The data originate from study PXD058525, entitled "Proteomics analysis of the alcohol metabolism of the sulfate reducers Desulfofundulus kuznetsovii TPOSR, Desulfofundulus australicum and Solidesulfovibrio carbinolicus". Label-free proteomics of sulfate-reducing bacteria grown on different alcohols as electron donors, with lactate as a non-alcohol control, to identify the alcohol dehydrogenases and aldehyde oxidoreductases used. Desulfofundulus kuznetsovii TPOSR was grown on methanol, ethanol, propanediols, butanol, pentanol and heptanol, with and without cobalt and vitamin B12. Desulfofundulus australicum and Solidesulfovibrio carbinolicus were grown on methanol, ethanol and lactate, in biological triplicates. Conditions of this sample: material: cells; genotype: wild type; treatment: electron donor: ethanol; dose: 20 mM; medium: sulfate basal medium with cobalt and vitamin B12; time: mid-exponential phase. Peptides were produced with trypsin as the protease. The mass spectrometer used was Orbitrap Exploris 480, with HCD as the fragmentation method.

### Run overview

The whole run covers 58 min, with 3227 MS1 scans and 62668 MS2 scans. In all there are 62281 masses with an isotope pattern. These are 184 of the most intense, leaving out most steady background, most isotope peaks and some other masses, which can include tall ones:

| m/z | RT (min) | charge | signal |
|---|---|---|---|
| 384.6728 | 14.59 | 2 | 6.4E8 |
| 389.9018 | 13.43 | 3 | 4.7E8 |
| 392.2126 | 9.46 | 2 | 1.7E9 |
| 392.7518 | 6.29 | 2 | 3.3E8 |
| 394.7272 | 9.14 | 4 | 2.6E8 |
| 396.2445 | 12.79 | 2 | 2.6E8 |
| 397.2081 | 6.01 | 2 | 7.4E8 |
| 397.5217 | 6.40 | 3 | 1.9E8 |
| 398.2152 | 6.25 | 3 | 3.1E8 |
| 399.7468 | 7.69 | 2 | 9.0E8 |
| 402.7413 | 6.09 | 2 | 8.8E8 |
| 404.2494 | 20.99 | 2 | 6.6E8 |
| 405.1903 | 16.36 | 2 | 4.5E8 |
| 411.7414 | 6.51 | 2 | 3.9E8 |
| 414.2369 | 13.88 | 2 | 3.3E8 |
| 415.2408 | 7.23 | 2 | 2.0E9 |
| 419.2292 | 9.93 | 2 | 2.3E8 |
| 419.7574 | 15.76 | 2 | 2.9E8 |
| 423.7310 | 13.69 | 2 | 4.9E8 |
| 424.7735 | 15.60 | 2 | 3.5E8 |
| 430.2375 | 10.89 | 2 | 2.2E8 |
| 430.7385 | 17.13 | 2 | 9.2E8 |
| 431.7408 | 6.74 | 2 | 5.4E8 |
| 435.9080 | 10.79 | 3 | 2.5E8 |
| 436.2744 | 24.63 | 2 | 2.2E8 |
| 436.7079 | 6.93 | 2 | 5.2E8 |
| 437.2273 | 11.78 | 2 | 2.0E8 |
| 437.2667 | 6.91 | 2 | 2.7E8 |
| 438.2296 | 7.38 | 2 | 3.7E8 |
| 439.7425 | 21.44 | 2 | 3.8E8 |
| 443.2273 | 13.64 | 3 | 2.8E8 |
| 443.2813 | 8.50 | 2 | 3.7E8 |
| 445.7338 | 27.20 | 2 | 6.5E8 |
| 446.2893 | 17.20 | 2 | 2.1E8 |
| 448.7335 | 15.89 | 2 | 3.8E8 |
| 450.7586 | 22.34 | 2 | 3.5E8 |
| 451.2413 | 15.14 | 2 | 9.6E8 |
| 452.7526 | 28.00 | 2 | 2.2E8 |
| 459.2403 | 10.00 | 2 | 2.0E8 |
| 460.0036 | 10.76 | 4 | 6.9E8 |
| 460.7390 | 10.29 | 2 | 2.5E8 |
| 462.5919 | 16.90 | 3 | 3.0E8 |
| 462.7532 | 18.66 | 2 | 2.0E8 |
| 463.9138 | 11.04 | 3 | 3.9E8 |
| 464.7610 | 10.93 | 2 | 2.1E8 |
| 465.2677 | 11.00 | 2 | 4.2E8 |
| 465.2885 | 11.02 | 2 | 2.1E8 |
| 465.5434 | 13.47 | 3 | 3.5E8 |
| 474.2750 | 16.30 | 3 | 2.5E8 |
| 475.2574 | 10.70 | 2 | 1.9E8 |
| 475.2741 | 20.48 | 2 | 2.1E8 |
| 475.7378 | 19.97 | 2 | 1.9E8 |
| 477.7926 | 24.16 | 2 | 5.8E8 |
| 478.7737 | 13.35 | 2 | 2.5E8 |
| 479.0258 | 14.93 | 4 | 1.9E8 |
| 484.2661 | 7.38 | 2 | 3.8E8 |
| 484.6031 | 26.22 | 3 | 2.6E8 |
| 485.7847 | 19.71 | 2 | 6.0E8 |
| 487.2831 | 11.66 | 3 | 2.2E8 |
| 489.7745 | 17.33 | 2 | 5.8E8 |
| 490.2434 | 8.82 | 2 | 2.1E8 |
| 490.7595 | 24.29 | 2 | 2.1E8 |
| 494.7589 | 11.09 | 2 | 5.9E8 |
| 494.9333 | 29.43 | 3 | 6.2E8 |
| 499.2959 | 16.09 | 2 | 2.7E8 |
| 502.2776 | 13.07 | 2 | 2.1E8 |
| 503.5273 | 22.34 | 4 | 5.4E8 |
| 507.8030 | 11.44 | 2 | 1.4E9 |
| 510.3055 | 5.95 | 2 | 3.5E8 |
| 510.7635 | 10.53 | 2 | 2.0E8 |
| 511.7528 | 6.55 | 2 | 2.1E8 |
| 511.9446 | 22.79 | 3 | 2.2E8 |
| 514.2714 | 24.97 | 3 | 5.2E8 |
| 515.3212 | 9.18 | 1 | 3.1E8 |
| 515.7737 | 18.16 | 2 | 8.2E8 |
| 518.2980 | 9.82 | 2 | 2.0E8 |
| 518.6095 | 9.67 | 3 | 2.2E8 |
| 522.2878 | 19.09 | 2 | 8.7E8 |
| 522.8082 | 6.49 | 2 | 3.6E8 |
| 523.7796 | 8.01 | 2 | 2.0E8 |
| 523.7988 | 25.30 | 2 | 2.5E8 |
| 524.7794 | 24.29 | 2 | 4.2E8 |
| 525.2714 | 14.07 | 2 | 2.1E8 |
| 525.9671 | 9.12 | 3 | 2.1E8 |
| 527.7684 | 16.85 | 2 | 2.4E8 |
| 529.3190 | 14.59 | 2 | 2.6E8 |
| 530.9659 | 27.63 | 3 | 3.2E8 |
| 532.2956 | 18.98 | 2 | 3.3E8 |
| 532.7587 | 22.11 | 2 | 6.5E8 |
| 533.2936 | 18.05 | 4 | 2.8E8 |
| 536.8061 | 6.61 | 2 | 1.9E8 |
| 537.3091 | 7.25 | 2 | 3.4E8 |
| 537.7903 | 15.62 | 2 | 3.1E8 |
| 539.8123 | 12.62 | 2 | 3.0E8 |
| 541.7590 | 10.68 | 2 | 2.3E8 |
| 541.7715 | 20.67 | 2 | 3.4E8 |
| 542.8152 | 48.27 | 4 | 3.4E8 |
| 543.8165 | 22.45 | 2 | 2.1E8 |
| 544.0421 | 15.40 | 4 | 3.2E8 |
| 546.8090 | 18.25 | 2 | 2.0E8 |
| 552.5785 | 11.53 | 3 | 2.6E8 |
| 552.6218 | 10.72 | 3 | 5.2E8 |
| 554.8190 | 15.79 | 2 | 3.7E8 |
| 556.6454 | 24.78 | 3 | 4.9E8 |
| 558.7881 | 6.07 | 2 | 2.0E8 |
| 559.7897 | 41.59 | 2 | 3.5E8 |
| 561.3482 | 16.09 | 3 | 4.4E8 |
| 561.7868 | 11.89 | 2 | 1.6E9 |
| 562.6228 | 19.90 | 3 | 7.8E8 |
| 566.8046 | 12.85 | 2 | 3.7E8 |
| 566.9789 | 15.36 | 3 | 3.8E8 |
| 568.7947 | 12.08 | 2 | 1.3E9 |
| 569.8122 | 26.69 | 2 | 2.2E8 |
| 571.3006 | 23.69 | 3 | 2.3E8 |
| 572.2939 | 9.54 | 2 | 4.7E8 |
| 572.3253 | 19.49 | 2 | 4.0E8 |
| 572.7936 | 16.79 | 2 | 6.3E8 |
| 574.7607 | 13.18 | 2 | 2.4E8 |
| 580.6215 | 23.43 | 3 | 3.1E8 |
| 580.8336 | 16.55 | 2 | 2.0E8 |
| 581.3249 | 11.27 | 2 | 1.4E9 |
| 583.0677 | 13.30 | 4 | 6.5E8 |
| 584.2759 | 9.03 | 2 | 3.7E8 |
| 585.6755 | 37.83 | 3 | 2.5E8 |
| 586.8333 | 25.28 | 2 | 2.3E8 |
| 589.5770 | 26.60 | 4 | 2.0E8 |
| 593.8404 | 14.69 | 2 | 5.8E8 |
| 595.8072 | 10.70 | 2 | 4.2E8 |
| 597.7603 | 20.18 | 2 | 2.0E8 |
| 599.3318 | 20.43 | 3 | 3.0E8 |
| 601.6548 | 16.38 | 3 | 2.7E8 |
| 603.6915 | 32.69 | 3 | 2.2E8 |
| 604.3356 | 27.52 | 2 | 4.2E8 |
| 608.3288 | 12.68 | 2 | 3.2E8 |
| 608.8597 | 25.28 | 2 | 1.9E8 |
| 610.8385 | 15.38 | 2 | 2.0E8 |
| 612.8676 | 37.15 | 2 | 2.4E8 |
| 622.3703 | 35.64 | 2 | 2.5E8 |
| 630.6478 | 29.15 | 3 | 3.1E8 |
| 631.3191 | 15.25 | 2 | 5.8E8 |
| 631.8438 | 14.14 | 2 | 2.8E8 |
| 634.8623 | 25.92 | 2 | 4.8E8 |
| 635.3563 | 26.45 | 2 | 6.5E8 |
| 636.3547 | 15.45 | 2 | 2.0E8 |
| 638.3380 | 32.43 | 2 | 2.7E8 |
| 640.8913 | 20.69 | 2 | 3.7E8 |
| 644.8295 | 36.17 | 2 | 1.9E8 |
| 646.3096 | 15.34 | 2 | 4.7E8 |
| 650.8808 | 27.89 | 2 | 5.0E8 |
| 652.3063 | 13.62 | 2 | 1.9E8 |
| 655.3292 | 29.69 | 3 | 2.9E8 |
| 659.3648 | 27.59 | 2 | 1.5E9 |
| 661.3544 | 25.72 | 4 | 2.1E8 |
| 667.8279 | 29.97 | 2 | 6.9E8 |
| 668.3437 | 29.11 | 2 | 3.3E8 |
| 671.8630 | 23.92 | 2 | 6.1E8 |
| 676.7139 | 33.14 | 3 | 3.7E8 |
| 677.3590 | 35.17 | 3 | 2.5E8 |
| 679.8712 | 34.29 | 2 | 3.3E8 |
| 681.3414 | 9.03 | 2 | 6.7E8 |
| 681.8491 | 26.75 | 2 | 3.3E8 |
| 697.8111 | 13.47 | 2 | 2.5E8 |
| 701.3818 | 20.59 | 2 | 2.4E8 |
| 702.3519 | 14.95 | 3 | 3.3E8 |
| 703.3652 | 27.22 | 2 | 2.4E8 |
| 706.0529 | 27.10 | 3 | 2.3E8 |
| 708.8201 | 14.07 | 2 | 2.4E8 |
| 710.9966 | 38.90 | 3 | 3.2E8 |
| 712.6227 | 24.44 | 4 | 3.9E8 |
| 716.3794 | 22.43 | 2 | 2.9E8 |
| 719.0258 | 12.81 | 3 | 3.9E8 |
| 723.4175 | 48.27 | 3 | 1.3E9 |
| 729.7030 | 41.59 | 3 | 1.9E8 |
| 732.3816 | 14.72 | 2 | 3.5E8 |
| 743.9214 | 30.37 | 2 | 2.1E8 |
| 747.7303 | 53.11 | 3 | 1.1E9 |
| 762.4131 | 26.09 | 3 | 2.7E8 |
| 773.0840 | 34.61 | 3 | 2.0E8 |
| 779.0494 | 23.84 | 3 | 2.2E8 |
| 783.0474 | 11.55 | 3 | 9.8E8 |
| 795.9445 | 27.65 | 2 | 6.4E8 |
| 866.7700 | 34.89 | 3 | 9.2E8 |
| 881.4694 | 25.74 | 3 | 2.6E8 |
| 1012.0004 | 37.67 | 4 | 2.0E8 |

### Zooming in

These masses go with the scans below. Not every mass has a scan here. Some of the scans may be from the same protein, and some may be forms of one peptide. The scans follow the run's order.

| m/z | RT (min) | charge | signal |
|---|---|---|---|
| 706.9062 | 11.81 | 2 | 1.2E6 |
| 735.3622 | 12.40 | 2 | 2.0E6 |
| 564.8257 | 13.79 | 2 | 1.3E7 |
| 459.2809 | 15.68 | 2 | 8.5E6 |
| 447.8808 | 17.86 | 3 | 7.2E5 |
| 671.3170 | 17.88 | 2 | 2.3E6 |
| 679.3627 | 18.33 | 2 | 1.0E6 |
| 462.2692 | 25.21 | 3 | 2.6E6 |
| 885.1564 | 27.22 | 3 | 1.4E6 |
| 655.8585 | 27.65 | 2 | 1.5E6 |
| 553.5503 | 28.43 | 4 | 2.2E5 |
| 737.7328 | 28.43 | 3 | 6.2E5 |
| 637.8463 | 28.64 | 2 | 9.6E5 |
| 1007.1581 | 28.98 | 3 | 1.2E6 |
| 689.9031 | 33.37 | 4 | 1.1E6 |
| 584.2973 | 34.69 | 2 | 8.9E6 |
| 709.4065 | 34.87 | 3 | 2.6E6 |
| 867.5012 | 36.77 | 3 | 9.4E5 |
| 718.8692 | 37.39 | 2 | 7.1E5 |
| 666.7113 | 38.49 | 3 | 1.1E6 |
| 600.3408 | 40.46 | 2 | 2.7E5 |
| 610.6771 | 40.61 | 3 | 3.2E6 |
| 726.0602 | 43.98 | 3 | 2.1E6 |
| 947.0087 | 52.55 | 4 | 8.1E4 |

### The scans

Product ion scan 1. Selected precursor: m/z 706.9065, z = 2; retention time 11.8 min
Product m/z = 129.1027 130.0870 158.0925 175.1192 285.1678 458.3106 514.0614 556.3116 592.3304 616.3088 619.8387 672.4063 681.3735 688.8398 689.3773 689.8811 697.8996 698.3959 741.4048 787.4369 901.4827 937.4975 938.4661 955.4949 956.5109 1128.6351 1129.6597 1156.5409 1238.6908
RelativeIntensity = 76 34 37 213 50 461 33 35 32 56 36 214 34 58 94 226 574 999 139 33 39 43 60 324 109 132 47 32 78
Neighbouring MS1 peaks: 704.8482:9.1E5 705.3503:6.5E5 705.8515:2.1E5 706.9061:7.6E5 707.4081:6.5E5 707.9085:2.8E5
Interpreted peaks:
- 175.1192: y1 +R
- 458.3106: y4 +ALV
- 672.4063: y6 +VD
- 787.4369: y7 +D
- 901.4827: y8 +N
- 1128.6351: y10 +VK
- 285.1678: b2 +QR
- 741.4048: b6
- 955.4949: b8 +VD
- 1238.6908: b11 +ALV
- 619.8387: b11++
- 158.0925: y1-NH3
- 556.3116: y5-NH3
- 937.4975: b8-H2O
- 938.4661: b8-NH3
- 697.8996: p-H2O++
- 698.3959: p-NH3++
Possible identities: {"QRVKNDVDALVR": "99%"}

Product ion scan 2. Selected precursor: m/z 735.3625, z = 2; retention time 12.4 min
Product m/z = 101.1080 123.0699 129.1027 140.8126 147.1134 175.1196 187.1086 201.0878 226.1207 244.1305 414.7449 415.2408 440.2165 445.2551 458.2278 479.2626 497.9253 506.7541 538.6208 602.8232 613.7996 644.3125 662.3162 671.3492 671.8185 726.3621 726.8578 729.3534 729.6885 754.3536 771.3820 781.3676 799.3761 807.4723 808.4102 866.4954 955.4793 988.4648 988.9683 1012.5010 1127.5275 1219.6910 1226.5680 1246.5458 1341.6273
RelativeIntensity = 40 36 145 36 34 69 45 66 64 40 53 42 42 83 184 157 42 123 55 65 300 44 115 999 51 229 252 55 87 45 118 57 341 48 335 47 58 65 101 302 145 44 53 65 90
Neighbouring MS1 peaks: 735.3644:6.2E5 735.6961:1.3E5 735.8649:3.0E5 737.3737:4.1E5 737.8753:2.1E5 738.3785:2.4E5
Interpreted peaks:
- 175.1196: y1 +R
- 445.2551: y4 +NVG
- 671.3492: y6 +PE
- 808.4102: y7 +H
- 955.4793: y8 +F
- 1012.5010: y9 +G
- 506.7541: y9++
- 1127.5275: y10 +D
- 613.7996: y11++ +V
- 1341.6273: y12 +D
- 244.1305: b2 +KD
- 458.2278: b4 +VD
- 662.3162: b6 +GF
- 799.3761: b7 +H
- 226.1207: b2-H2O
- 440.2165: b4-H2O
- 644.3125: b6-H2O
- 781.3676: b7-H2O
- 101.1080: a1
- 771.3820: a7
- 726.3621: p-H2O++
- 726.8578: p-NH3++
Possible identities: {"KDVDGFHPENVGR": "99%"}

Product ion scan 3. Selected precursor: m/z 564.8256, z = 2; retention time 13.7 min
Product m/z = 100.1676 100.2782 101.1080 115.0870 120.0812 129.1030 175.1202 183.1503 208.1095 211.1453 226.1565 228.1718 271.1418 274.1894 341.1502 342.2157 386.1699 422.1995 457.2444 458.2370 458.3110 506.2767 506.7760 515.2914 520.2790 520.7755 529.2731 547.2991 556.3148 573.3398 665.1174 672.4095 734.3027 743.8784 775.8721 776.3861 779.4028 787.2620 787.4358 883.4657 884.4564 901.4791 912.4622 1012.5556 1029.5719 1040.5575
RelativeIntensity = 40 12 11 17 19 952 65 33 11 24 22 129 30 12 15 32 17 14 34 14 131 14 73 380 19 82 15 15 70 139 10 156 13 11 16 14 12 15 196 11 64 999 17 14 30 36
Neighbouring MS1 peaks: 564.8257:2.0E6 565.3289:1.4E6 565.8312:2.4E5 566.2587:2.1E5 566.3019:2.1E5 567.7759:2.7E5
Against scan 1, this peptide measures about 284.16 Da lighter. Recurring here: that scan's y1, y4, y6, y7 and y8. Shifted by that mass: scan 1's b6 to 457.2444 (b4 here).
Interpreted peaks:
- 175.1202: y1 +R
- 274.1894: y2 +V
- 458.3110: y4 +AL
- 573.3398: y5 +D
- 672.4095: y6 +V
- 787.4358: y7 +D
- 901.4791: y8 +N
- 1029.5719: y9 +K
- 515.2914: y9++
- 228.1718: b2 +VK
- 342.2157: b3 +N
- 457.2444: b4 +D
- 556.3148: b5 +V
- 883.4657: y8-H2O
- 884.4564: y8-NH3
- 1012.5556: y9-NH3
- 506.7760: y9-NH3++
- 211.1453: b2-NH3
- 101.1080: K immonium
Possible identities: {"VKNDVDALVR": "99%"}

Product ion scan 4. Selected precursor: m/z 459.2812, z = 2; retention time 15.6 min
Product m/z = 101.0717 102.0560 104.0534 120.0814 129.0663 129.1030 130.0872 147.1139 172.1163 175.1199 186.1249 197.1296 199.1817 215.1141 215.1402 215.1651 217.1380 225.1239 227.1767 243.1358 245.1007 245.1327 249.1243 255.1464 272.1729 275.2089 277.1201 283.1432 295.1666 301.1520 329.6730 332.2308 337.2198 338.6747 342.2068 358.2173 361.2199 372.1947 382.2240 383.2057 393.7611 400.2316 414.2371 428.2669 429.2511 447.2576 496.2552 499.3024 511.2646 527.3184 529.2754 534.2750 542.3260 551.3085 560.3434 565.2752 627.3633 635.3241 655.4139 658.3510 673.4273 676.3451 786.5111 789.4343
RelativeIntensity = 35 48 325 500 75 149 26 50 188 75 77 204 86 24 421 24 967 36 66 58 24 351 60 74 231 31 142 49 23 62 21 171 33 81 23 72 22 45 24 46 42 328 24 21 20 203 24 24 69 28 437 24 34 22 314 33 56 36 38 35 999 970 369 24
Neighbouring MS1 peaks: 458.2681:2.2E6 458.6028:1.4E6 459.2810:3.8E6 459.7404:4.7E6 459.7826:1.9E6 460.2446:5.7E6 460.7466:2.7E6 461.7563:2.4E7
Interpreted peaks:
- 147.1139: y1 +K
- 275.2089: y2 +K
- 332.2308: y3 +G
- 447.2576: y4 +D
- 560.3434: y5 +I
- 673.4273: y6 +L
- 337.2198: y6++
- 786.5111: y7 +L
- 393.7611: y7++
- 245.1327: b2 +ML
- 358.2173: b3 +L
- 129.1030: y1-H2O
- 130.0872: y1-NH3
- 429.2511: y4-H2O
- 655.4139: y6-H2O
- 217.1380: a2
- 186.1249: int(GK)
- 199.1817: int(LL-CO)
- 227.1767: int(LL)
- 301.1520: int(DGK)
- 342.2068: int(LID)
- 414.2371: int(IDGK)
- 104.0534: M immonium
Possible identities: {"MLLIDGKK": "99%"}

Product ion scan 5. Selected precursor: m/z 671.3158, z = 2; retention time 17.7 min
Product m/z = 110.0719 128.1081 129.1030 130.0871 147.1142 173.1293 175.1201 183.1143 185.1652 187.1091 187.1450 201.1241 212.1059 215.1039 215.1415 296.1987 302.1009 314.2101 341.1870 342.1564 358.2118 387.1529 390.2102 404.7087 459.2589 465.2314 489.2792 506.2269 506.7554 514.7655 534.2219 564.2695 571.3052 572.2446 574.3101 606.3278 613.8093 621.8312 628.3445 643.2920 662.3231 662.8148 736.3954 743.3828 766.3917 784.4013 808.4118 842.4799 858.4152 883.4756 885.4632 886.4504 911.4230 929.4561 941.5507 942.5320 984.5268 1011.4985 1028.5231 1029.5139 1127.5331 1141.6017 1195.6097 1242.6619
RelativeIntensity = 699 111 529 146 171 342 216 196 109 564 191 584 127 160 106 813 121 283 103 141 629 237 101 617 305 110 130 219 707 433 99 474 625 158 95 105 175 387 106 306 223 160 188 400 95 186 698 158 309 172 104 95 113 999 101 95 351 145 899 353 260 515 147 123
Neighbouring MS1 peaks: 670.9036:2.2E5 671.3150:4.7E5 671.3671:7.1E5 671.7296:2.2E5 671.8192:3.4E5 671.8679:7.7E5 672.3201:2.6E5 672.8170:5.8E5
Relative to scan 2, this peptide measures about 128.09 Da lighter. Shared peaks include that scan's y1, y7, y9++, y10 and y11++. Shifted by that mass: that scan's b6 to 534.2219 (b5 here).
Interpreted peaks:
- 175.1201: y1 +R
- 808.4118: y7
- 404.7087: y7++
- 506.7554: y9++ +GF
- 1127.5331: y10 +D
- 564.2695: y10++
- 613.8093: y11++ +V
- 215.1039: b2 +DV
- 387.1529: b4 +DG
- 534.2219: b5 +F
- 187.1091: a2
- 506.2269: a5
- 342.1564: int(GFH)
- 110.0719: H immonium
Possible identities: {"DVDGFHPENVGR": "99%"}
Apparently also in the isolation window: VTIVADHFTPNK, charge 2, m/z 671.37; its peaks: y1 147.1142, b2 201.1241, b3 314.2101, y3 358.2118, y4 459.2589, y5 606.3278, y7 858.4152, b8 883.4756, y8 929.4561, b9 984.5268, y9 1028.5231, y10 1141.6017, y11 1242.6619

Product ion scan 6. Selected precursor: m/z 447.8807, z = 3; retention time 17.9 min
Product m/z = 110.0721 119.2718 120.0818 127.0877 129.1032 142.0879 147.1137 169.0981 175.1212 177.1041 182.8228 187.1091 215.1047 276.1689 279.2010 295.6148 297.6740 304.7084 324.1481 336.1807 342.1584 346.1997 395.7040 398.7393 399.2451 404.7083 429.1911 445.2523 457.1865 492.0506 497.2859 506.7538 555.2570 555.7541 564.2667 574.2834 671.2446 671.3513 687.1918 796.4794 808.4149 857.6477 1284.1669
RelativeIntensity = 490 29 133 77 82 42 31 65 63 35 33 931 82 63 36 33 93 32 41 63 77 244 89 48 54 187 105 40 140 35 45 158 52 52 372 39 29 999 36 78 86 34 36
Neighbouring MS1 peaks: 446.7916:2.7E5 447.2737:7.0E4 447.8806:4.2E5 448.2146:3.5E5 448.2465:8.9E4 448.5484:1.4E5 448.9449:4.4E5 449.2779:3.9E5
Same neutral mass as scan 5, at another charge and at about the same time. Shared peaks include scan 5's b2, y1, y7, y7++, y9++ and y10++.
Interpreted peaks:
- 175.1212: y1 +R
- 445.2523: y4 +NVG
- 574.2834: y5 +E
- 671.3513: y6 +P
- 336.1807: y6++
- 808.4149: y7 +H
- 404.7083: y7++
- 506.7538: y9++ +GF
- 564.2667: y10++ +D
- 215.1047: b2 +DV
- 555.7541: b10++
- 395.7040: y7-H2O++
- 555.2570: y10-H2O++
- 187.1091: a2
- 342.1584: int(GFH)
- 457.1865: int(DGFH)
- 110.0721: H immonium
- 120.0818: F immonium
Possible identities: {"DVDGFHPENVGR": "99%"}

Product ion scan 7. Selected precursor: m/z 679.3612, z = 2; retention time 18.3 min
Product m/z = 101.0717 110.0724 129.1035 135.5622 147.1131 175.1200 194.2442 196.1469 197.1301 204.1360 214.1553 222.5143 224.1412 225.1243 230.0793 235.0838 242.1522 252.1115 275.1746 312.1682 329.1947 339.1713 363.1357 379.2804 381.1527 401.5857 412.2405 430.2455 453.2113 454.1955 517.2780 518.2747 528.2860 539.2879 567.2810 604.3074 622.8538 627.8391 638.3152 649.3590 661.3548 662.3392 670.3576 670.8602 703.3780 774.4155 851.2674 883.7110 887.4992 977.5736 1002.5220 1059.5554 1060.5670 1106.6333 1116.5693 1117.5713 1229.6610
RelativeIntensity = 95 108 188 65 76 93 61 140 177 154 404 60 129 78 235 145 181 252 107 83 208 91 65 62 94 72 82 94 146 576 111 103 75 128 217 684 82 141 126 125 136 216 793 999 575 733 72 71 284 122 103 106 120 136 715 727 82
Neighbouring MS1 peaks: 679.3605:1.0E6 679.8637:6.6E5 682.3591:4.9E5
Interpreted peaks:
- 175.1200: y1 +R
- 329.1947: y3 +PG
- 430.2455: y4 +T
- 517.2780: y5 +S
- 604.3074: y6 +S
- 703.3780: y7 +V
- 774.4155: y8 +A
- 887.4992: y9 +I
- 1002.5220: y10 +D
- 1059.5554: y11 +G
- 1116.5693: y12 +G
- 1229.6610: y13 +L
- 242.1522: b2 +QL
- 312.1682: y3-NH3
- 224.1412: b2-H2O
- 225.1243: b2-NH3
- 339.1713: b4-NH3
- 453.2113: b5-H2O
- 454.1955: b5-NH3
- 567.2810: b6-NH3
- 638.3152: b7-NH3
- 101.0717: a1
- 214.1553: a2
- 670.3576: p-H2O++
- 230.0793: int(GGD)
- 670.8602: p-H2O++ isotope
- 1060.5670: y11 isotope
- 1117.5713: y12 isotope
Possible identities: {"QLGGDIAVSSTPGR": "99%"}

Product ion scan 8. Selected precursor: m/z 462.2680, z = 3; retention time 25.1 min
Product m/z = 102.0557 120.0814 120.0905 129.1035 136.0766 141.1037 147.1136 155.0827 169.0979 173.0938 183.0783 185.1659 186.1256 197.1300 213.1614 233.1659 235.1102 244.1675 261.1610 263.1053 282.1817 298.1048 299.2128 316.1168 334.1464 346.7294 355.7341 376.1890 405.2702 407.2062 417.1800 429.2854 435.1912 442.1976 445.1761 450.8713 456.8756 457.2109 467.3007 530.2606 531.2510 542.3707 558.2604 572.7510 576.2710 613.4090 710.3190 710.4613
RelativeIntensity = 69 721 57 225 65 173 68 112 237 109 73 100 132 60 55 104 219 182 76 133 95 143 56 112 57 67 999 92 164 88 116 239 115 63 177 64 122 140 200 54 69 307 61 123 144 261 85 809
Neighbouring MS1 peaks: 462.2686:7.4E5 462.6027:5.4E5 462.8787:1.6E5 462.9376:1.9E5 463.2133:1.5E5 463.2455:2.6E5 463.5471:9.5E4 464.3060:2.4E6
Interpreted peaks:
- 147.1136: y1 +K
- 244.1675: y2 +P
- 429.2854: y4 +GK
- 542.3707: y5 +I
- 613.4090: y6 +A
- 710.4613: y7 +P
- 355.7341: y7++
- 405.2702: y8++ +V
- 316.1168: b3 +EAD
- 576.2710: b5 +FI
- 129.1035: y1-H2O
- 183.0783: b2-H2O
- 298.1048: b3-H2O
- 445.1761: b4-H2O
- 558.2604: b5-H2O
- 102.0557: a1
- 173.0938: a2
- 141.1037: int(PA-CO)
- 169.0979: int(PA)
- 185.1659: int(IV-CO)
- 186.1256: int(GK)
- 197.1300: int(VP)
- 213.1614: int(IV)
- 233.1659: int(FI-CO)
- 235.1102: int(DF-CO)
- 261.1610: int(FI)
- 263.1053: int(DF)
- 282.1817: int(PAI)
- 299.2128: int(IGK)
- 376.1890: int(DFI)
- 467.3007: int(PAIGK)
- 120.0814: F immonium
Possible identities: {"EADFIVPAIGKPK": "99%"}

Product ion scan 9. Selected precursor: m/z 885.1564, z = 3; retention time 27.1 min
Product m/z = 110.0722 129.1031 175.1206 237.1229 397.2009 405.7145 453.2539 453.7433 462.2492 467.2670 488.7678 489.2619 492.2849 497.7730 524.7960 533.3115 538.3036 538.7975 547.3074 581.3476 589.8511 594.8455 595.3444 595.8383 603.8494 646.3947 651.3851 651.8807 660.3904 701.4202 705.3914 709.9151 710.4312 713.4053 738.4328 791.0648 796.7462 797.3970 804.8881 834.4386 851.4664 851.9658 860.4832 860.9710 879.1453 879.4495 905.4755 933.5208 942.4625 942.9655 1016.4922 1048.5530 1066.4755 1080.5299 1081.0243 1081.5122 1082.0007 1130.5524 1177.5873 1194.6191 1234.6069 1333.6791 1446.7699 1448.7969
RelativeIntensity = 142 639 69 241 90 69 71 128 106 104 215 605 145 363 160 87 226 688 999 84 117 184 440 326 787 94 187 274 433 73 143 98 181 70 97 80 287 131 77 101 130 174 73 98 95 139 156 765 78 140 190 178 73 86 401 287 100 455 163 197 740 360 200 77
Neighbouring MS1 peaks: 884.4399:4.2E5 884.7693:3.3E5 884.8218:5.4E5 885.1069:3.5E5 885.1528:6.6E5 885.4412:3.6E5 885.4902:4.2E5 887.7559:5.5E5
Interpreted peaks:
- 175.1206: y1 +R
- 933.5208: y8
- 467.2670: y8++
- 1048.5530: y9 +D
- 1177.5873: y10 +E
- 1234.6069: y11 +G
- 1333.6791: y12 +V
- 1446.7699: y13 +L
- 405.7145: b7++
- 462.2492: b8++ +L
- 497.7730: b9++ +A
- 547.3074: b10++ +V
- 603.8494: b11++ +I
- 660.3904: b12++ +L
- 709.9151: b13++ +V
- 738.4328: b14++ +G
- 860.4832: b16++ +ED
- 533.3115: y4-NH3
- 397.2009: b7-NH3++
- 905.4755: b8-H2O
- 453.2539: b8-H2O++
- 453.7433: b8-NH3++
- 488.7678: b9-H2O++
- 489.2619: b9-NH3++
- 538.3036: b10-H2O++
- 538.7975: b10-NH3++
- 594.8455: b11-H2O++
- 595.3444: b11-NH3++
- 651.3851: b12-H2O++
- 651.8807: b12-NH3++
- 701.4202: b13-NH3++
- 851.4664: b16-H2O++
- 851.9658: b16-NH3++
- 879.1453: p-NH3+++
- 110.0722: H immonium
Possible identities: {"QHGRPPHLAVILVGEDPASQIYVR picked at isotope +1": "90%"}

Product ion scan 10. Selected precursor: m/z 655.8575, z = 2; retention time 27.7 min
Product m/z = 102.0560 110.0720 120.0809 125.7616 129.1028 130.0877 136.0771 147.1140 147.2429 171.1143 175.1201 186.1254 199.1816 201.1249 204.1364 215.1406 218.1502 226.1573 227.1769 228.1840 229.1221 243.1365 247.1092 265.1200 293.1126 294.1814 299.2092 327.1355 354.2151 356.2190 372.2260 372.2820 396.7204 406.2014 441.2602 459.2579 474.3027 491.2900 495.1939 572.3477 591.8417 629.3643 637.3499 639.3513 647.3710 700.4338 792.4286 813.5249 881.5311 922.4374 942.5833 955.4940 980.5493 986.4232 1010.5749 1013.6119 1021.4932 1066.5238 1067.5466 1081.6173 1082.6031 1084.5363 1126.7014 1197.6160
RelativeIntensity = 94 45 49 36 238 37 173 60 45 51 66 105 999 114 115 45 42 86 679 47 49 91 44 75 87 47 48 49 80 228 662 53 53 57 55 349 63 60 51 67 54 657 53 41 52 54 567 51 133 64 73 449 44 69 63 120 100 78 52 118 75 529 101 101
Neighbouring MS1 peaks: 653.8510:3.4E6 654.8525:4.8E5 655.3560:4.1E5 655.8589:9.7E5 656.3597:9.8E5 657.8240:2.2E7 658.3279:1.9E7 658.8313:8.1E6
Interpreted peaks:
- 147.1140: y1 +K
- 204.1364: y2 +G
- 372.2260: y4 +PA
- 459.2579: y5 +S
- 572.3477: y6 +L
- 629.3643: y7 +G
- 792.4286: y8 +Y
- 396.7204: y8++
- 955.4940: y9 +Y
- 1084.5363: y10 +E
- 1197.6160: y11 +L
- 227.1769: b2 +LL
- 356.2190: b3 +E
- 129.1028: y1-H2O
- 130.0877: y1-NH3
- 186.1254: y2-H2O
- 354.2151: y4-H2O
- 1066.5238: y10-H2O
- 199.1816: a2
- 171.1143: int(GL)
- 201.1249: int(LS)
- 215.1406: int(LE-CO)
- 243.1365: int(LE)
- 265.1200: int(EY-CO)
- 293.1126: int(EY)
- 327.1355: int(YY)
- 406.2014: int(LEY)
- 102.0560: E immonium
- 136.0771: Y immonium
Possible identities: {"LLEYYGLSPAGK": "99%"}

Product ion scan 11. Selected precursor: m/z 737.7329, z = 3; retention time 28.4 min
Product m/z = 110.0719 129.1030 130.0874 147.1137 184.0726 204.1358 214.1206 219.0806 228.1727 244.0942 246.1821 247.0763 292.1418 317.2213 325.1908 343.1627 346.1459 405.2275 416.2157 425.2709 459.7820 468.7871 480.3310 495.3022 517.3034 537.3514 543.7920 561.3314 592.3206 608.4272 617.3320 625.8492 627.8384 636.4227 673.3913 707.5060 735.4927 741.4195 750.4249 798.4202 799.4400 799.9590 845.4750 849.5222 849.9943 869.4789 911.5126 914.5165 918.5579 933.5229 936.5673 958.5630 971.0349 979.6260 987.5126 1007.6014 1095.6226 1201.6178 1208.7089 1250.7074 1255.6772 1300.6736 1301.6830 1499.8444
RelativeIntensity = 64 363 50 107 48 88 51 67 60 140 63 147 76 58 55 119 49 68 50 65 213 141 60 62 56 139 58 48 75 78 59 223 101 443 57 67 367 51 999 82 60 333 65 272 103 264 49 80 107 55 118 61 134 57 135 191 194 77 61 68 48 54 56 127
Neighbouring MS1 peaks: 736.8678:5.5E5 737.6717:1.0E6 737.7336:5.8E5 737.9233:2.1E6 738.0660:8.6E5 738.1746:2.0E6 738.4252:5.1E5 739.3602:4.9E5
Interpreted peaks:
- 147.1137: y1 +K
- 204.1358: y2 +G
- 416.2157: y4 +PD
- 799.4400: y7 +NRL
- 987.5126: y9 +GM
- 543.7920: y10++ +V
- 1201.6178: y11 +D
- 1300.6736: y12 +V
- 869.4789: y17++
- 933.5229: y18++ +K
- 247.0763: b2 +DM
- 346.1459: b3 +V
- 798.4202: b8
- 911.5126: b9 +I
- 129.1030: y1-H2O
- 130.0874: y1-NH3
- 219.0806: a2
- 1301.6830: y12 isotope
Possible identities: {"DMVKPGAVIVDVGMNRLPDGK": "99%"}
Apparently also in the isolation window: RPLIGVVNSANEVVPGHIHLNTIAEAVK, charge 4, m/z 737.67; its peaks: y2 246.1821, y3 317.2213, b4 480.3310, y5 517.3034, b5 537.3514, b6 636.4227, b7 735.4927, y8 845.4750, b9 936.5673, y9 958.5630, b10 1007.6014, y10 1095.6226, y11 1208.7089, y14 1499.8444

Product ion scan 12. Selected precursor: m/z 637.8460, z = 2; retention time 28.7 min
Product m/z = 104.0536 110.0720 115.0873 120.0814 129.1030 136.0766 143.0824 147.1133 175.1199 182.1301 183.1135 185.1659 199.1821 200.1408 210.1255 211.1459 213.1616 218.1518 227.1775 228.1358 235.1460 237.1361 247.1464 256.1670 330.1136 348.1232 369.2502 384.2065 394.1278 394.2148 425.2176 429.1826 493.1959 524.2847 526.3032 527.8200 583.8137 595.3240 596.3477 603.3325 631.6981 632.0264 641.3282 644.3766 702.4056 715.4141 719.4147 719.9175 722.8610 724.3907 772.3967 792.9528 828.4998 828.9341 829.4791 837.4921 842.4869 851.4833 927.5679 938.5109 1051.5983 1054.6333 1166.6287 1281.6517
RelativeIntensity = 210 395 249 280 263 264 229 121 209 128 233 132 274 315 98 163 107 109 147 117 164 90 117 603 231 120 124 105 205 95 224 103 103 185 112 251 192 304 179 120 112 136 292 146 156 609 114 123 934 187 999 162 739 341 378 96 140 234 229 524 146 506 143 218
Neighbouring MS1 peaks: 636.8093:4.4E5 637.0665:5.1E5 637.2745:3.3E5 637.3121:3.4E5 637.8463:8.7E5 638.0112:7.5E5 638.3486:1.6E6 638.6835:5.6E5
Interpreted peaks:
- 175.1199: y1 +R
- 644.3766: y5
- 715.4141: y6 +A
- 828.4998: y7 +L
- 927.5679: y8 +V
- 348.1232: b3 +ESM
- 330.1136: b3-H2O
- 429.1826: b4-H2O
- 104.0536: M immonium
Possible identities: {"ESMVLAEQVLR": "99%"}

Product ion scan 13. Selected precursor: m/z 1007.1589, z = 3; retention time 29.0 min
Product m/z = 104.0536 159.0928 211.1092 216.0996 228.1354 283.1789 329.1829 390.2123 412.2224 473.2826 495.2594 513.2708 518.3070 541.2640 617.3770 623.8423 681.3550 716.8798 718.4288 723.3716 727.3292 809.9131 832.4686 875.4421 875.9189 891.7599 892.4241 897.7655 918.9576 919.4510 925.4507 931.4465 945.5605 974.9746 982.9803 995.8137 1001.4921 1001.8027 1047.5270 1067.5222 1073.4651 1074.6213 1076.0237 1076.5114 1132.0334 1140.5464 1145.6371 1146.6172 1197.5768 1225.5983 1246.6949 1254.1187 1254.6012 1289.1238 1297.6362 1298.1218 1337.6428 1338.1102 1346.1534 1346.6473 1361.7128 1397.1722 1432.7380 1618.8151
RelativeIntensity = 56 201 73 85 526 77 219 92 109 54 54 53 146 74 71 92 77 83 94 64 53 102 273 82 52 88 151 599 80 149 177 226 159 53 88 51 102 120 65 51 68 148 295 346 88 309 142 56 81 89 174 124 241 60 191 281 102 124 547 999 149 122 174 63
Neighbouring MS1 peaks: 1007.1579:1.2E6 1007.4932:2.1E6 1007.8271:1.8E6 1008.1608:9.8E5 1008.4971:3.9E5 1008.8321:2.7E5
Interpreted peaks:
- 390.2123: y3 +NTR
- 518.3070: y4 +K
- 617.3770: y5 +V
- 718.4288: y6 +T
- 832.4686: y7 +N
- 945.5605: y8 +I
- 473.2826: y8++
- 1145.6371: y10 +AE
- 1246.6949: y11 +T
- 623.8423: y11++
- 1361.7128: y12 +D
- 681.3550: y12++
- 1432.7380: y13 +A
- 716.8798: y13++
- 1618.8151: y14 +W
- 809.9131: y14++
- 875.4421: y15++ +M
- 918.9576: y16++ +S
- 982.9803: y17++ +Q
- 1047.5270: y18++ +E
- 1076.0237: y19++ +G
- 1140.5464: y20++ +E
- 1225.5983: y22++ +GI
- 1254.1187: y23++ +G
- 1297.6362: y24++ +S
- 1346.1534: y25++ +P
- 897.7655: y25+++
- 931.4465: y26+++ +T
- 228.1354: b2 +LN
- 329.1829: b3 +T
- 513.2708: b5 +PS
- 1067.5222: y19-NH3++
- 1132.0334: y20-NH3++
- 1289.1238: y24-NH3++
- 1337.6428: y25-NH3++
- 211.1092: b2-NH3
- 495.2594: b5-H2O
- 723.3716: b8-NH3
- 1001.4921: p-NH3+++
- 216.0996: int(NT)
- 412.2224: int(PSGGI)
- 541.2640: int(PSGGIE)
- 104.0536: M immonium
- 159.0928: W immonium
- 919.4510: y16++ isotope
- 1346.6473: y25++ isotope
Possible identities: {"LNTPSGGIEGEQSMWADTAEINTVKNTR": "99%"}

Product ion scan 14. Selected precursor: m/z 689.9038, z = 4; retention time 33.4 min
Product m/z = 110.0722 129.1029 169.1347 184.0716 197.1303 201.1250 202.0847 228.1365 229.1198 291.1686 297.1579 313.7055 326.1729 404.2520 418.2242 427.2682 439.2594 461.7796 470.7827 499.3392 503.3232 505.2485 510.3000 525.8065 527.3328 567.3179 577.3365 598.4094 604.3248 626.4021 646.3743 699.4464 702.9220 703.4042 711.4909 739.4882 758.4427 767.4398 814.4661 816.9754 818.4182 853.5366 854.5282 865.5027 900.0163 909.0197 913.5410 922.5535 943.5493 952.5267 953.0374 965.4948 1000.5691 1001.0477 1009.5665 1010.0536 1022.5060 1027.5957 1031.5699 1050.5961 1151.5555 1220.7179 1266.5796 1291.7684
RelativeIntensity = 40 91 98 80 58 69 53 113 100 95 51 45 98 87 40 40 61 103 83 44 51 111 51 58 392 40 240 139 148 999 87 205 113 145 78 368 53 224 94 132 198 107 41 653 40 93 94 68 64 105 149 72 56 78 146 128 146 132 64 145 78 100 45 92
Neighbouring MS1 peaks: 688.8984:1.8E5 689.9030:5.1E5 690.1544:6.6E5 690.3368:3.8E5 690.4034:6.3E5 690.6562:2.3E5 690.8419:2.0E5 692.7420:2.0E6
Interpreted peaks:
- 291.1686: y3 +GSK
- 404.2520: y4 +L
- 503.3232: y5 +V
- 699.4464: y7 +PV
- 814.4661: y8 +D
- 913.5410: y9 +V
- 1050.5961: y10 +H
- 525.8065: y10++
- 1220.7179: y12 +GL
- 646.3743: y13++ +A
- 702.9220: y14++ +I
- 767.4398: y15++ +E
- 816.9754: y16++ +V
- 865.5027: y17++ +P
- 577.3365: y17+++
- 909.0197: y18++ +S
- 952.5267: y19++ +S
- 1009.5665: y20++ +N
- 527.3328: b5
- 626.4021: b6 +V
- 313.7055: b6++
- 739.4882: b7 +I
- 853.5366: b8 +N
- 427.2682: b8++
- 470.7827: b9++ +S
- 1027.5957: b10 +S
- 129.1029: y1-H2O
- 758.4427: y15-H2O++
- 900.0163: y18-H2O++
- 1001.0477: y20-NH3++
- 510.3000: b5-NH3
- 922.5535: b9-H2O
- 461.7796: b9-H2O++
- 499.3392: a5
- 598.4094: a6
- 711.4909: a7
- 169.1347: int(PV-CO)
- 184.0716: int(NS-H2O)
- 197.1303: int(PV)
- 201.1250: int(VT)
- 202.0847: int(NS)
- 228.1365: int(IN)
- 326.1729: int(PVE)
- 439.2594: int(PVEI)
- 567.3179: int(PVEIAG)
- 110.0722: H immonium
Possible identities: {"RVTGIVINSSPVEIAGLHVDPVVLGSK": "99%"}
Apparently also in the isolation window: LDEGFDVVSGWR, charge 2, m/z 690.34; its peaks: b2 229.1198, y3 418.2242, y5 604.3248, y7 818.4182, y8 965.4948, y9 1022.5060, y10 1151.5555, y11 1266.5796

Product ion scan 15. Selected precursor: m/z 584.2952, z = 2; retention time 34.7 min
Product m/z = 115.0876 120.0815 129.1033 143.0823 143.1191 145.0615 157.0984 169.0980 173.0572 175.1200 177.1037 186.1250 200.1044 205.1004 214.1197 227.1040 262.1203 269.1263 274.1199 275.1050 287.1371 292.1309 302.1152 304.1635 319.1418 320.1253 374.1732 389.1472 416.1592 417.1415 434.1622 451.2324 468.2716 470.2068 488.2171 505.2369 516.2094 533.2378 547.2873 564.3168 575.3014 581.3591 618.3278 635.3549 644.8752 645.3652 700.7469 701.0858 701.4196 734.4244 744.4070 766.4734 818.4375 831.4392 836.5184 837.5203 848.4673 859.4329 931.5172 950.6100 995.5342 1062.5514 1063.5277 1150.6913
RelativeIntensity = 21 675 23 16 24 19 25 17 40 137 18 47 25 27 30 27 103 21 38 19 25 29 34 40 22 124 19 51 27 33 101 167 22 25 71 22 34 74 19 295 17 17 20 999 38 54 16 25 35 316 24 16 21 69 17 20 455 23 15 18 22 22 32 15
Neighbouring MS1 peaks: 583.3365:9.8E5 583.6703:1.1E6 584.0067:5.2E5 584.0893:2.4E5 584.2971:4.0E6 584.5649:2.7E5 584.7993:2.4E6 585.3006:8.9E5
Interpreted peaks:
- 175.1200: y1 +R
- 304.1635: y2 +E
- 451.2324: y3 +F
- 564.3168: y4 +L
- 635.3549: y5 +A
- 734.4244: y6 +V
- 848.4673: y7 +N
- 995.5342: y8 +F
- 173.0572: b2 +DG
- 320.1253: b3 +F
- 533.2378: b5 +NV
- 287.1371: y2-NH3
- 547.2873: y4-NH3
- 618.3278: y5-NH3
- 831.4392: y7-NH3
- 302.1152: b3-H2O
- 416.1592: b4-H2O
- 417.1415: b4-NH3
- 516.2094: b5-NH3
- 145.0615: a2
- 292.1309: a3
- 177.1037: int(GF-CO)
- 186.1250: int(NV-CO)
- 205.1004: int(GF)
- 214.1197: int(NV)
- 262.1203: int(FN)
- 319.1418: int(GFN)
- 120.0815: F immonium
Possible identities: {"DGFNVALFER": "99%"}

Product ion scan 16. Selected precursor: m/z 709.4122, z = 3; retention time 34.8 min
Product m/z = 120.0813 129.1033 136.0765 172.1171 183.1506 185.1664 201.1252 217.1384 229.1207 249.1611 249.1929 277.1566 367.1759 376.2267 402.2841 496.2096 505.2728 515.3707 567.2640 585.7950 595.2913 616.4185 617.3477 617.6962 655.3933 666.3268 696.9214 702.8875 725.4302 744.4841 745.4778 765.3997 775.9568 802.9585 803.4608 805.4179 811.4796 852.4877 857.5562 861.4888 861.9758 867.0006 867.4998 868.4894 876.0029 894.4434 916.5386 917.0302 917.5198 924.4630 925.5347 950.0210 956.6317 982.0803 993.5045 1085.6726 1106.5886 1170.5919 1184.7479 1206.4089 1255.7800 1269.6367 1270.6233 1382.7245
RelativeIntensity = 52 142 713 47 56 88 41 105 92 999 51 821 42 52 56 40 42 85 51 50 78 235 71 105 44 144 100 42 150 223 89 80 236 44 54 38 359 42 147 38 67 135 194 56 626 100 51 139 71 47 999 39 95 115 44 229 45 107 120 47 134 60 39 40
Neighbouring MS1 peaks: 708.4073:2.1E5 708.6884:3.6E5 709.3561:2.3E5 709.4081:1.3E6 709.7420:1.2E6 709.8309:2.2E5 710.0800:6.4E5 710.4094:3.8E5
Interpreted peaks:
- 402.2841: y3 +VRK
- 515.3707: y4 +L
- 616.4185: y5 +T
- 744.4841: y6 +Q
- 857.5562: y7 +L
- 956.6317: y8 +V
- 1085.6726: y9 +E
- 1184.7479: y10 +V
- 1255.7800: y11 +A
- 696.9214: y12++ +H
- 725.4302: y13++ +G
- 775.9568: y14++ +T
- 811.4796: y15++ +A
- 876.0029: y16++ +E
- 925.5347: y17++ +V
- 982.0803: y18++ +L
- 277.1566: b2 +YL
- 376.2267: b3 +V
- 505.2728: b4 +E
- 1170.5919: b11
- 585.7950: b11++
- 1269.6367: b12 +V
- 1382.7245: b13 +L
- 129.1033: y1-H2O
- 802.9585: y15-NH3++
- 867.0006: y16-H2O++
- 867.4998: y16-NH3++
- 916.5386: y17-H2O++
- 917.0302: y17-NH3++
- 924.4630: b9-H2O
- 249.1611: a2
- 201.1252: int(VE-CO)
- 229.1207: int(VE)
- 367.1759: int(ATGH)
- 136.0765: Y immonium
- 803.4608: y15-NH3++ isotope
Possible identities: {"YLVEATGHAVEVLQTLVRK": "99%"}

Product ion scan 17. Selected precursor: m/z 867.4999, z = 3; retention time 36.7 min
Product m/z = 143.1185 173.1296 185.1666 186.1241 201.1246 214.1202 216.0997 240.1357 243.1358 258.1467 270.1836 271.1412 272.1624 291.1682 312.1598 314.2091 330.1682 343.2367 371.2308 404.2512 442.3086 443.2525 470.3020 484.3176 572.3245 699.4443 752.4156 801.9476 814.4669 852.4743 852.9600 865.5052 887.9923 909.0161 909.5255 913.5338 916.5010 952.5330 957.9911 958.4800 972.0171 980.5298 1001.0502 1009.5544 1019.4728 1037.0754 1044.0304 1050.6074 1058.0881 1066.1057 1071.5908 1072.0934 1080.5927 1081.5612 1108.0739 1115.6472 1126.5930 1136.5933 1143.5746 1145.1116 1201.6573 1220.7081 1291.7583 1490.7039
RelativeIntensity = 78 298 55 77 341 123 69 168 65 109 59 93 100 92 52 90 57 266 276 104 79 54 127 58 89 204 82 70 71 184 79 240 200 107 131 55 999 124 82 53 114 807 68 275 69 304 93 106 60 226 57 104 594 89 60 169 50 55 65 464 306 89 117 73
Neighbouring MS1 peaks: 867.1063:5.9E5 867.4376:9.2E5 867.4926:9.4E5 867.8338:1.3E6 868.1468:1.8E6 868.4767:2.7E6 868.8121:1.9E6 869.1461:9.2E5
Compared with scan 14, the neutral mass is about 156.11 Da lighter. Shared peaks include that scan's y8, y9, y10, y12, y17++, y18++, y19++ and y20++. Shifted by that mass: scan 14's b5 to 371.2308 (b4 here), b6 to 470.3020 (b5 here).
Interpreted peaks:
- 291.1682: y3 +GSK
- 404.2512: y4 +L
- 699.4443: y7 +PVV
- 814.4669: y8 +D
- 913.5338: y9 +V
- 1050.6074: y10 +H
- 1220.7081: y12 +GL
- 1291.7583: y13 +A
- 865.5052: y17++
- 909.0161: y18++ +S
- 952.5330: y19++ +S
- 1009.5544: y20++ +N
- 1066.1057: y21++ +I
- 1115.6472: y22++ +V
- 201.1246: b2 +VT
- 258.1467: b3 +G
- 371.2308: b4 +I
- 470.3020: b5 +V
- 1001.0502: y20-NH3++
- 240.1357: b3-H2O
- 173.1296: a2
- 343.2367: a4
- 442.3086: a5
- 270.1836: int(GIV)
- 272.1624: int(TGI)
- 312.1598: int(VDP)
- 909.5255: y18++ isotope
Possible identities: {"VTGIVINSSPVEIAGLHVDPVVLGSK": "99%"}

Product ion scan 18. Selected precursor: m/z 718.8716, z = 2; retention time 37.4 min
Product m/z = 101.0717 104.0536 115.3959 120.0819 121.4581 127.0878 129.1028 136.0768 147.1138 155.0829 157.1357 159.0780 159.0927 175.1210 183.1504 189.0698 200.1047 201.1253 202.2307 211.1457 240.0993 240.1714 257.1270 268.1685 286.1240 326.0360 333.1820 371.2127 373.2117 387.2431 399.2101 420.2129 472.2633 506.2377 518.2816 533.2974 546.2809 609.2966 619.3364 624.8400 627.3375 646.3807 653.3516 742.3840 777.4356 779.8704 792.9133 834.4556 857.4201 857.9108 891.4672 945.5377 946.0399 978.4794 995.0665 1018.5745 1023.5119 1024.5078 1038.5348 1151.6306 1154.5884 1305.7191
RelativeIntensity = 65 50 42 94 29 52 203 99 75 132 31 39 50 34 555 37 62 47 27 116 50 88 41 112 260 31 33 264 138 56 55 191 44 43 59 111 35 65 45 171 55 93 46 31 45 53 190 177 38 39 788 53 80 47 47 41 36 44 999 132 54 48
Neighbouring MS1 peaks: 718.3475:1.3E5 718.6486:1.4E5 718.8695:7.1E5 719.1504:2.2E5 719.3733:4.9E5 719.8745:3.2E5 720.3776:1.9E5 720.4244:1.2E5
Interpreted peaks:
- 147.1138: y1 +K
- 333.1820: y3 +GE
- 420.2129: y4 +S
- 533.2974: y5 +L
- 646.3807: y6 +L
- 834.4556: y8 +GM
- 891.4672: y9 +G
- 1038.5348: y10 +F
- 1151.6306: y11 +I
- 624.8400: y12++ +P
- 653.3516: y13++ +G
- 189.0698: b2 +MG
- 286.1240: b3 +P
- 399.2101: b4 +I
- 546.2809: b5 +F
- 129.1028: y1-H2O
- 371.2127: a4
- 518.2816: a5
- 127.0878: int(GP-CO)
- 155.0829: int(GP)
- 183.1504: int(PI-CO)
- 201.1253: int(LS)
- 211.1457: int(PI)
- 268.1685: int(GPI)
- 104.0536: M immonium
- 120.0819: F immonium
Possible identities: {"MGPIFGGMLLSGEK": "99%"}

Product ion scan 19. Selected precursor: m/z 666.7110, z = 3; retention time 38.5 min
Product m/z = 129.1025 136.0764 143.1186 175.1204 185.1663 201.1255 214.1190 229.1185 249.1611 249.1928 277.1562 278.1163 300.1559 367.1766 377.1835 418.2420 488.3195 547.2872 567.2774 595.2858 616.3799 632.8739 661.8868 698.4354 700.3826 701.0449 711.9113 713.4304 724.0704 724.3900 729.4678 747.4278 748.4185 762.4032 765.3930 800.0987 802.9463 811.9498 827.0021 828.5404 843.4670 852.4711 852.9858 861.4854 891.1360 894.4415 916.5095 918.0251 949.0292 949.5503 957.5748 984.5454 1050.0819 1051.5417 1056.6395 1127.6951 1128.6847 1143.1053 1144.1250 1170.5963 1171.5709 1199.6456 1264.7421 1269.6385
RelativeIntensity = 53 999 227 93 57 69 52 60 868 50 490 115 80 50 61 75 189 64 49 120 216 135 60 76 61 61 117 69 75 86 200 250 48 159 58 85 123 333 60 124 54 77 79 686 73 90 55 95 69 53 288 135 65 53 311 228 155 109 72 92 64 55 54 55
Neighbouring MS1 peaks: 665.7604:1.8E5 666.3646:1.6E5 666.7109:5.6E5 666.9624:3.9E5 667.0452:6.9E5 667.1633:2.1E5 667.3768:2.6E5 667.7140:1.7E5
Against scan 16, this peptide measures about 128.10 Da lighter. Recurring here: scan 16's b2, b11 and b12. Shifted by that mass: that scan's y5 to 488.3195 (y4 here), y6 to 616.3799 (y5 here), y7 to 729.4678 (y6 here), y8 to 828.5404 (y7 here), y9 to 957.5748 (y8 here).
Interpreted peaks:
- 175.1204: y1 +R
- 488.3195: y4 +TLV
- 616.3799: y5 +Q
- 729.4678: y6 +L
- 828.5404: y7 +V
- 957.5748: y8 +E
- 1056.6395: y9 +V
- 1127.6951: y10 +A
- 1264.7421: y11 +H
- 632.8739: y11++
- 711.9113: y13++ +TG
- 747.4278: y14++ +A
- 811.9498: y15++ +E
- 861.4854: y16++ +V
- 918.0251: y17++ +L
- 277.1562: b2 +YL
- 1170.5963: b11
- 1269.6385: b12 +V
- 802.9463: y15-H2O++
- 852.4711: y16-H2O++
- 249.1611: a2
- 201.1255: int(VE-CO)
- 229.1185: int(VE)
- 300.1559: int(VEA)
- 367.1766: int(ATGH)
- 136.0764: Y immonium
Possible identities: {"YLVEATGHAVEVLQTLVR": "99%"}

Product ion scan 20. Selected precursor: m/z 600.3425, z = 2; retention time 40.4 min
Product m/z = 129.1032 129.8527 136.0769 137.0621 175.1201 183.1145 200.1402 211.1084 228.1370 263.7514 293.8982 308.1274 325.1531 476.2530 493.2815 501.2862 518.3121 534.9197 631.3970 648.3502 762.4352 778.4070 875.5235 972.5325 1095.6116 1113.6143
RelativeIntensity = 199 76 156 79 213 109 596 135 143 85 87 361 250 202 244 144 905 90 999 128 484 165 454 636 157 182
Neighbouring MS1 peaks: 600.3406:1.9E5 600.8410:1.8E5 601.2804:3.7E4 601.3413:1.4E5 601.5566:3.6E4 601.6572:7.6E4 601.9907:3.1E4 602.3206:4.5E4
Interpreted peaks: no ion series assigned
Possible identities: unidentified

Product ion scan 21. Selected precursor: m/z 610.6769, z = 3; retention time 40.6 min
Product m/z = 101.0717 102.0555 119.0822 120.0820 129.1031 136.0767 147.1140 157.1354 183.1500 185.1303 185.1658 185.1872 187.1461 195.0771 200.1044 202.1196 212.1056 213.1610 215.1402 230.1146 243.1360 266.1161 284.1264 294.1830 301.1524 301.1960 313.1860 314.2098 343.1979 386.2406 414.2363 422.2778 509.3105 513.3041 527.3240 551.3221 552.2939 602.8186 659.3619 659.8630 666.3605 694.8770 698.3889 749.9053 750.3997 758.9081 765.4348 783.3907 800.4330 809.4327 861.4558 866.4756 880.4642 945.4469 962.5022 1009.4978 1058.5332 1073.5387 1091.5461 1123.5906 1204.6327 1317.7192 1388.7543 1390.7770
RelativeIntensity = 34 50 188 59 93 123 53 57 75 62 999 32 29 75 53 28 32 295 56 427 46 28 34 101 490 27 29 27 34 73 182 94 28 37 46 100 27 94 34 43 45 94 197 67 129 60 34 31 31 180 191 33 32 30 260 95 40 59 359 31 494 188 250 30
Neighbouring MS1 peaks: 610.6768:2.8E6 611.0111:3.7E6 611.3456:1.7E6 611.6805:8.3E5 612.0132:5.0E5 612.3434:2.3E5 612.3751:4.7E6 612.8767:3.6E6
Interpreted peaks:
- 147.1140: y1 +K
- 294.1830: y2 +F
- 422.2778: y3 +K
- 551.3221: y4 +E
- 698.3889: y5 +F
- 861.4558: y6 +Y
- 962.5022: y7 +T
- 1091.5461: y8 +E
- 1204.6327: y9 +L
- 602.8186: y9++
- 1317.7192: y10 +I
- 659.3619: y10++
- 1388.7543: y11 +A
- 694.8770: y11++
- 758.9081: y12++ +Q
- 809.4327: y13++ +T
- 213.1610: b2 +VI
- 314.2098: b3 +T
- 513.3041: b5 +QA
- 129.1031: y1-H2O
- 1073.5387: y8-H2O
- 749.9053: y12-H2O++
- 750.3997: y12-NH3++
- 800.4330: y13-H2O++
- 185.1658: a2
- 157.1354: int(AI-CO)
- 185.1303: int(AI)
- 187.1461: int(IT-CO)
- 200.1044: int(QA)
- 202.1196: int(TQ-CO)
- 212.1056: int(TQ-H2O)
- 215.1402: int(IT)
- 230.1146: int(TQ)
- 243.1360: int(LE)
- 301.1524: int(TQA)
- 313.1860: int(QAI)
- 343.1979: int(ITQ)
- 414.2363: int(ITQA)
- 101.0717: Q immonium
- 102.0555: E immonium
- 120.0820: F immonium
- 136.0767: Y immonium
- 659.8630: y10++ isotope
Possible identities: {"VITQAILETYFEKFK": "99%"}

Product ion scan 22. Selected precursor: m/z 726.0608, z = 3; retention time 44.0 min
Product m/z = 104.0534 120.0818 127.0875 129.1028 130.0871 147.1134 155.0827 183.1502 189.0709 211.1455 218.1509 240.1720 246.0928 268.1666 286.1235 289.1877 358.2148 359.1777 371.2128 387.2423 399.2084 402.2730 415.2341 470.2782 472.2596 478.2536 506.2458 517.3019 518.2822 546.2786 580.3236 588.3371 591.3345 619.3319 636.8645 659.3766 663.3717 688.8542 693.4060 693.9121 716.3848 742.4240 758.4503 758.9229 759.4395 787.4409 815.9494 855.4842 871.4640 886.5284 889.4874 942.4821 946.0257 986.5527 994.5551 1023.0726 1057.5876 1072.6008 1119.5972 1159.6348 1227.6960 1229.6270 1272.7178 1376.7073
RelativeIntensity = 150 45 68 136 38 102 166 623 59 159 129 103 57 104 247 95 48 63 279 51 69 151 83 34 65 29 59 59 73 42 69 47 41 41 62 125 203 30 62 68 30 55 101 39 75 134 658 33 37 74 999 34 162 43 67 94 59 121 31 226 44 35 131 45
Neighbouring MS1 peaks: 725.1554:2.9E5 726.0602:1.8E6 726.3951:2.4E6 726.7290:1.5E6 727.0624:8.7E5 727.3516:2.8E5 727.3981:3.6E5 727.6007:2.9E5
Against scan 18, the neutral mass is about 739.43 Da heavier. The peaks in common include that scan's b2, b3, b4, b5 and y1. Shifted by that mass, divided by the ion's charge: scan 18's y3 to 1072.6008 (y11 here), y4 to 1159.6348 (y12 here), y5 to 1272.7178 (y13 here), y12++ to 994.5551 (y20++ here), y13++ to 1023.0726 (y21++ here).
Interpreted peaks:
- 147.1134: y1 +K
- 218.1509: y2 +A
- 289.1877: y3 +A
- 402.2730: y4 +I
- 517.3019: y5 +D
- 588.3371: y6 +A
- 659.3766: y7 +A
- 758.4503: y8 +V
- 886.5284: y9 +K
- 1072.6008: y11 +GE
- 1159.6348: y12 +S
- 580.3236: y12++
- 1272.7178: y13 +L
- 636.8645: y13++
- 693.4060: y14++ +L
- 758.9229: y15++ +M
- 787.4409: y16++ +G
- 815.9494: y17++ +G
- 889.4874: y18++ +F
- 946.0257: y19++ +I
- 994.5551: y20++ +P
- 663.3717: y20+++
- 1023.0726: y21++ +G
- 189.0709: b2 +MG
- 286.1235: b3 +P
- 399.2084: b4 +I
- 546.2786: b5 +F
- 129.1028: y1-H2O
- 130.0871: y1-NH3
- 371.2128: y8-NH3++
- 518.2822: a5
- 127.0875: int(GP-CO)
- 155.0827: int(GP)
- 183.1502: int(PI-CO)
- 211.1455: int(PI)
- 246.0928: int(GGM)
- 268.1666: int(GPI)
- 358.2148: int(PIF)
- 359.1777: int(GGML)
- 415.2341: int(GPIF)
- 472.2596: int(PIFGG)
- 104.0534: M immonium
- 120.0818: F immonium
- 693.9121: y14++ isotope
Possible identities: {"MGPIFGGMLLSGEKVAADIAAK": "99%"}

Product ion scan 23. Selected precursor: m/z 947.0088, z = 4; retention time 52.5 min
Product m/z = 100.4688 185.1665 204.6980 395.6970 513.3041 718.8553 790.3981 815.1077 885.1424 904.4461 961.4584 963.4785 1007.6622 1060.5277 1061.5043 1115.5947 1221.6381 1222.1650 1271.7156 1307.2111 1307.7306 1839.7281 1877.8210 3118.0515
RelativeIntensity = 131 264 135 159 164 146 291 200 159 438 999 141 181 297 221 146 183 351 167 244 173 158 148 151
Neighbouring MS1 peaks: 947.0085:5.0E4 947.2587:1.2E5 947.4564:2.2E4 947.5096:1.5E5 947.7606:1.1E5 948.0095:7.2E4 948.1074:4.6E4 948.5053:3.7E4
Interpreted peaks:
- 790.3981: y8
- 395.6970: y8++
- 904.4461: y10 +GG
- 961.4584: y11 +G
- 1060.5277: y12 +V
- 885.1424: y26+++
- 513.3041: b5
- 1221.6381: b21++
- 1115.5947: b10-NH3
- 185.1665: a2
Possible identities: {"VITQAILETYFEKFKSSLDLDVAIVGGGPSGMTAAR": "60%"}

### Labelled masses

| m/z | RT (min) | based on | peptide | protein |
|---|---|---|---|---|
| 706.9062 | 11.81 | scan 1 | QRVKNDVDALVR | folD |
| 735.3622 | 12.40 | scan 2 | KDVDGFHPENVGR | folD |
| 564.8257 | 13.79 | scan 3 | VKNDVDALVR | folD |
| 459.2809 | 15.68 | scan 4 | MLLIDGKK | folD |
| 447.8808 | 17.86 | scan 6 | DVDGFHPENVGR | folD |
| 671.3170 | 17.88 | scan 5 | DVDGFHPENVGR | folD |
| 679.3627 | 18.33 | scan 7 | QLGGDIAVSSTPGR | histidine kinase (A0A4P6HPS8) |
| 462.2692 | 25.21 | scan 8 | EADFIVPAIGKPK | folD |
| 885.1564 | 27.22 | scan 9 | QHGRPPHLAVILVGEDPASQIYVR picked at isotope +1 | folD |
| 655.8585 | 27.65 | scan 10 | LLEYYGLSPAGK | folD |
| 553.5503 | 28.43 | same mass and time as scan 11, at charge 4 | DMVKPGAVIVDVGMNRLPDGK | folD |
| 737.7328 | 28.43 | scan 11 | DMVKPGAVIVDVGMNRLPDGK | folD |
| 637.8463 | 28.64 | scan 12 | ESMVLAEQVLR | histidine kinase (A0A4P6HPS8) |
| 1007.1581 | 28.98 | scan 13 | LNTPSGGIEGEQSMWADTAEINTVKNTR | thi4 |
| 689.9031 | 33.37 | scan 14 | RVTGIVINSSPVEIAGLHVDPVVLGSK | thi4 |
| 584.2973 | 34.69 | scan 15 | DGFNVALFER | thi4 |
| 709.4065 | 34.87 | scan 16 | YLVEATGHAVEVLQTLVRK | thi4 |
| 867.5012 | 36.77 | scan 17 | VTGIVINSSPVEIAGLHVDPVVLGSK | thi4 |
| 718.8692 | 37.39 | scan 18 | MGPIFGGMLLSGEK | thi4 |
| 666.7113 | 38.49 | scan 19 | YLVEATGHAVEVLQTLVR | thi4 |
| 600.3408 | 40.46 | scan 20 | unknown | - |
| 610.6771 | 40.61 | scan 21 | VITQAILETYFEKFK | thi4 |
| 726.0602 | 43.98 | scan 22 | MGPIFGGMLLSGEKVAADIAAK | thi4 |
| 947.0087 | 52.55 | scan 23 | VITQAILETYFEKFKSSLDLDVAIVGGGPSGMTAAR (uncertain) | thi4, if the peptide is right |

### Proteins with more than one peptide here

- Scans 1, 2, 3, 4, 5, 6, 8, 9, 10 and 11: 9 peptides of Bifunctional protein FolD (folD, A0A4P6HHD9, Solidesulfovibrio carbinolicus). These scans cover residues 1-8, 15-50, 116-128, 147-158, 204-216 and 221-241 of its 292 residues.
- Scans 7 and 12: 2 peptides of histidine kinase (C3Y92_18475, A0A4P6HPS8, Solidesulfovibrio carbinolicus). These scans cover residues 75-85 and 291-304 of its 318 residues.
- Scans 13, 14, 15, 16, 17, 18, 19, 21 and 22: 9 peptides of Thiamine thiazole synthase (thi4, A0A4P6HJW4, Solidesulfovibrio carbinolicus). These scans cover residues 7-21, 47-56, 140-185, 190-217 and 239-260 of its 263 residues. Scan 23 may belong here too.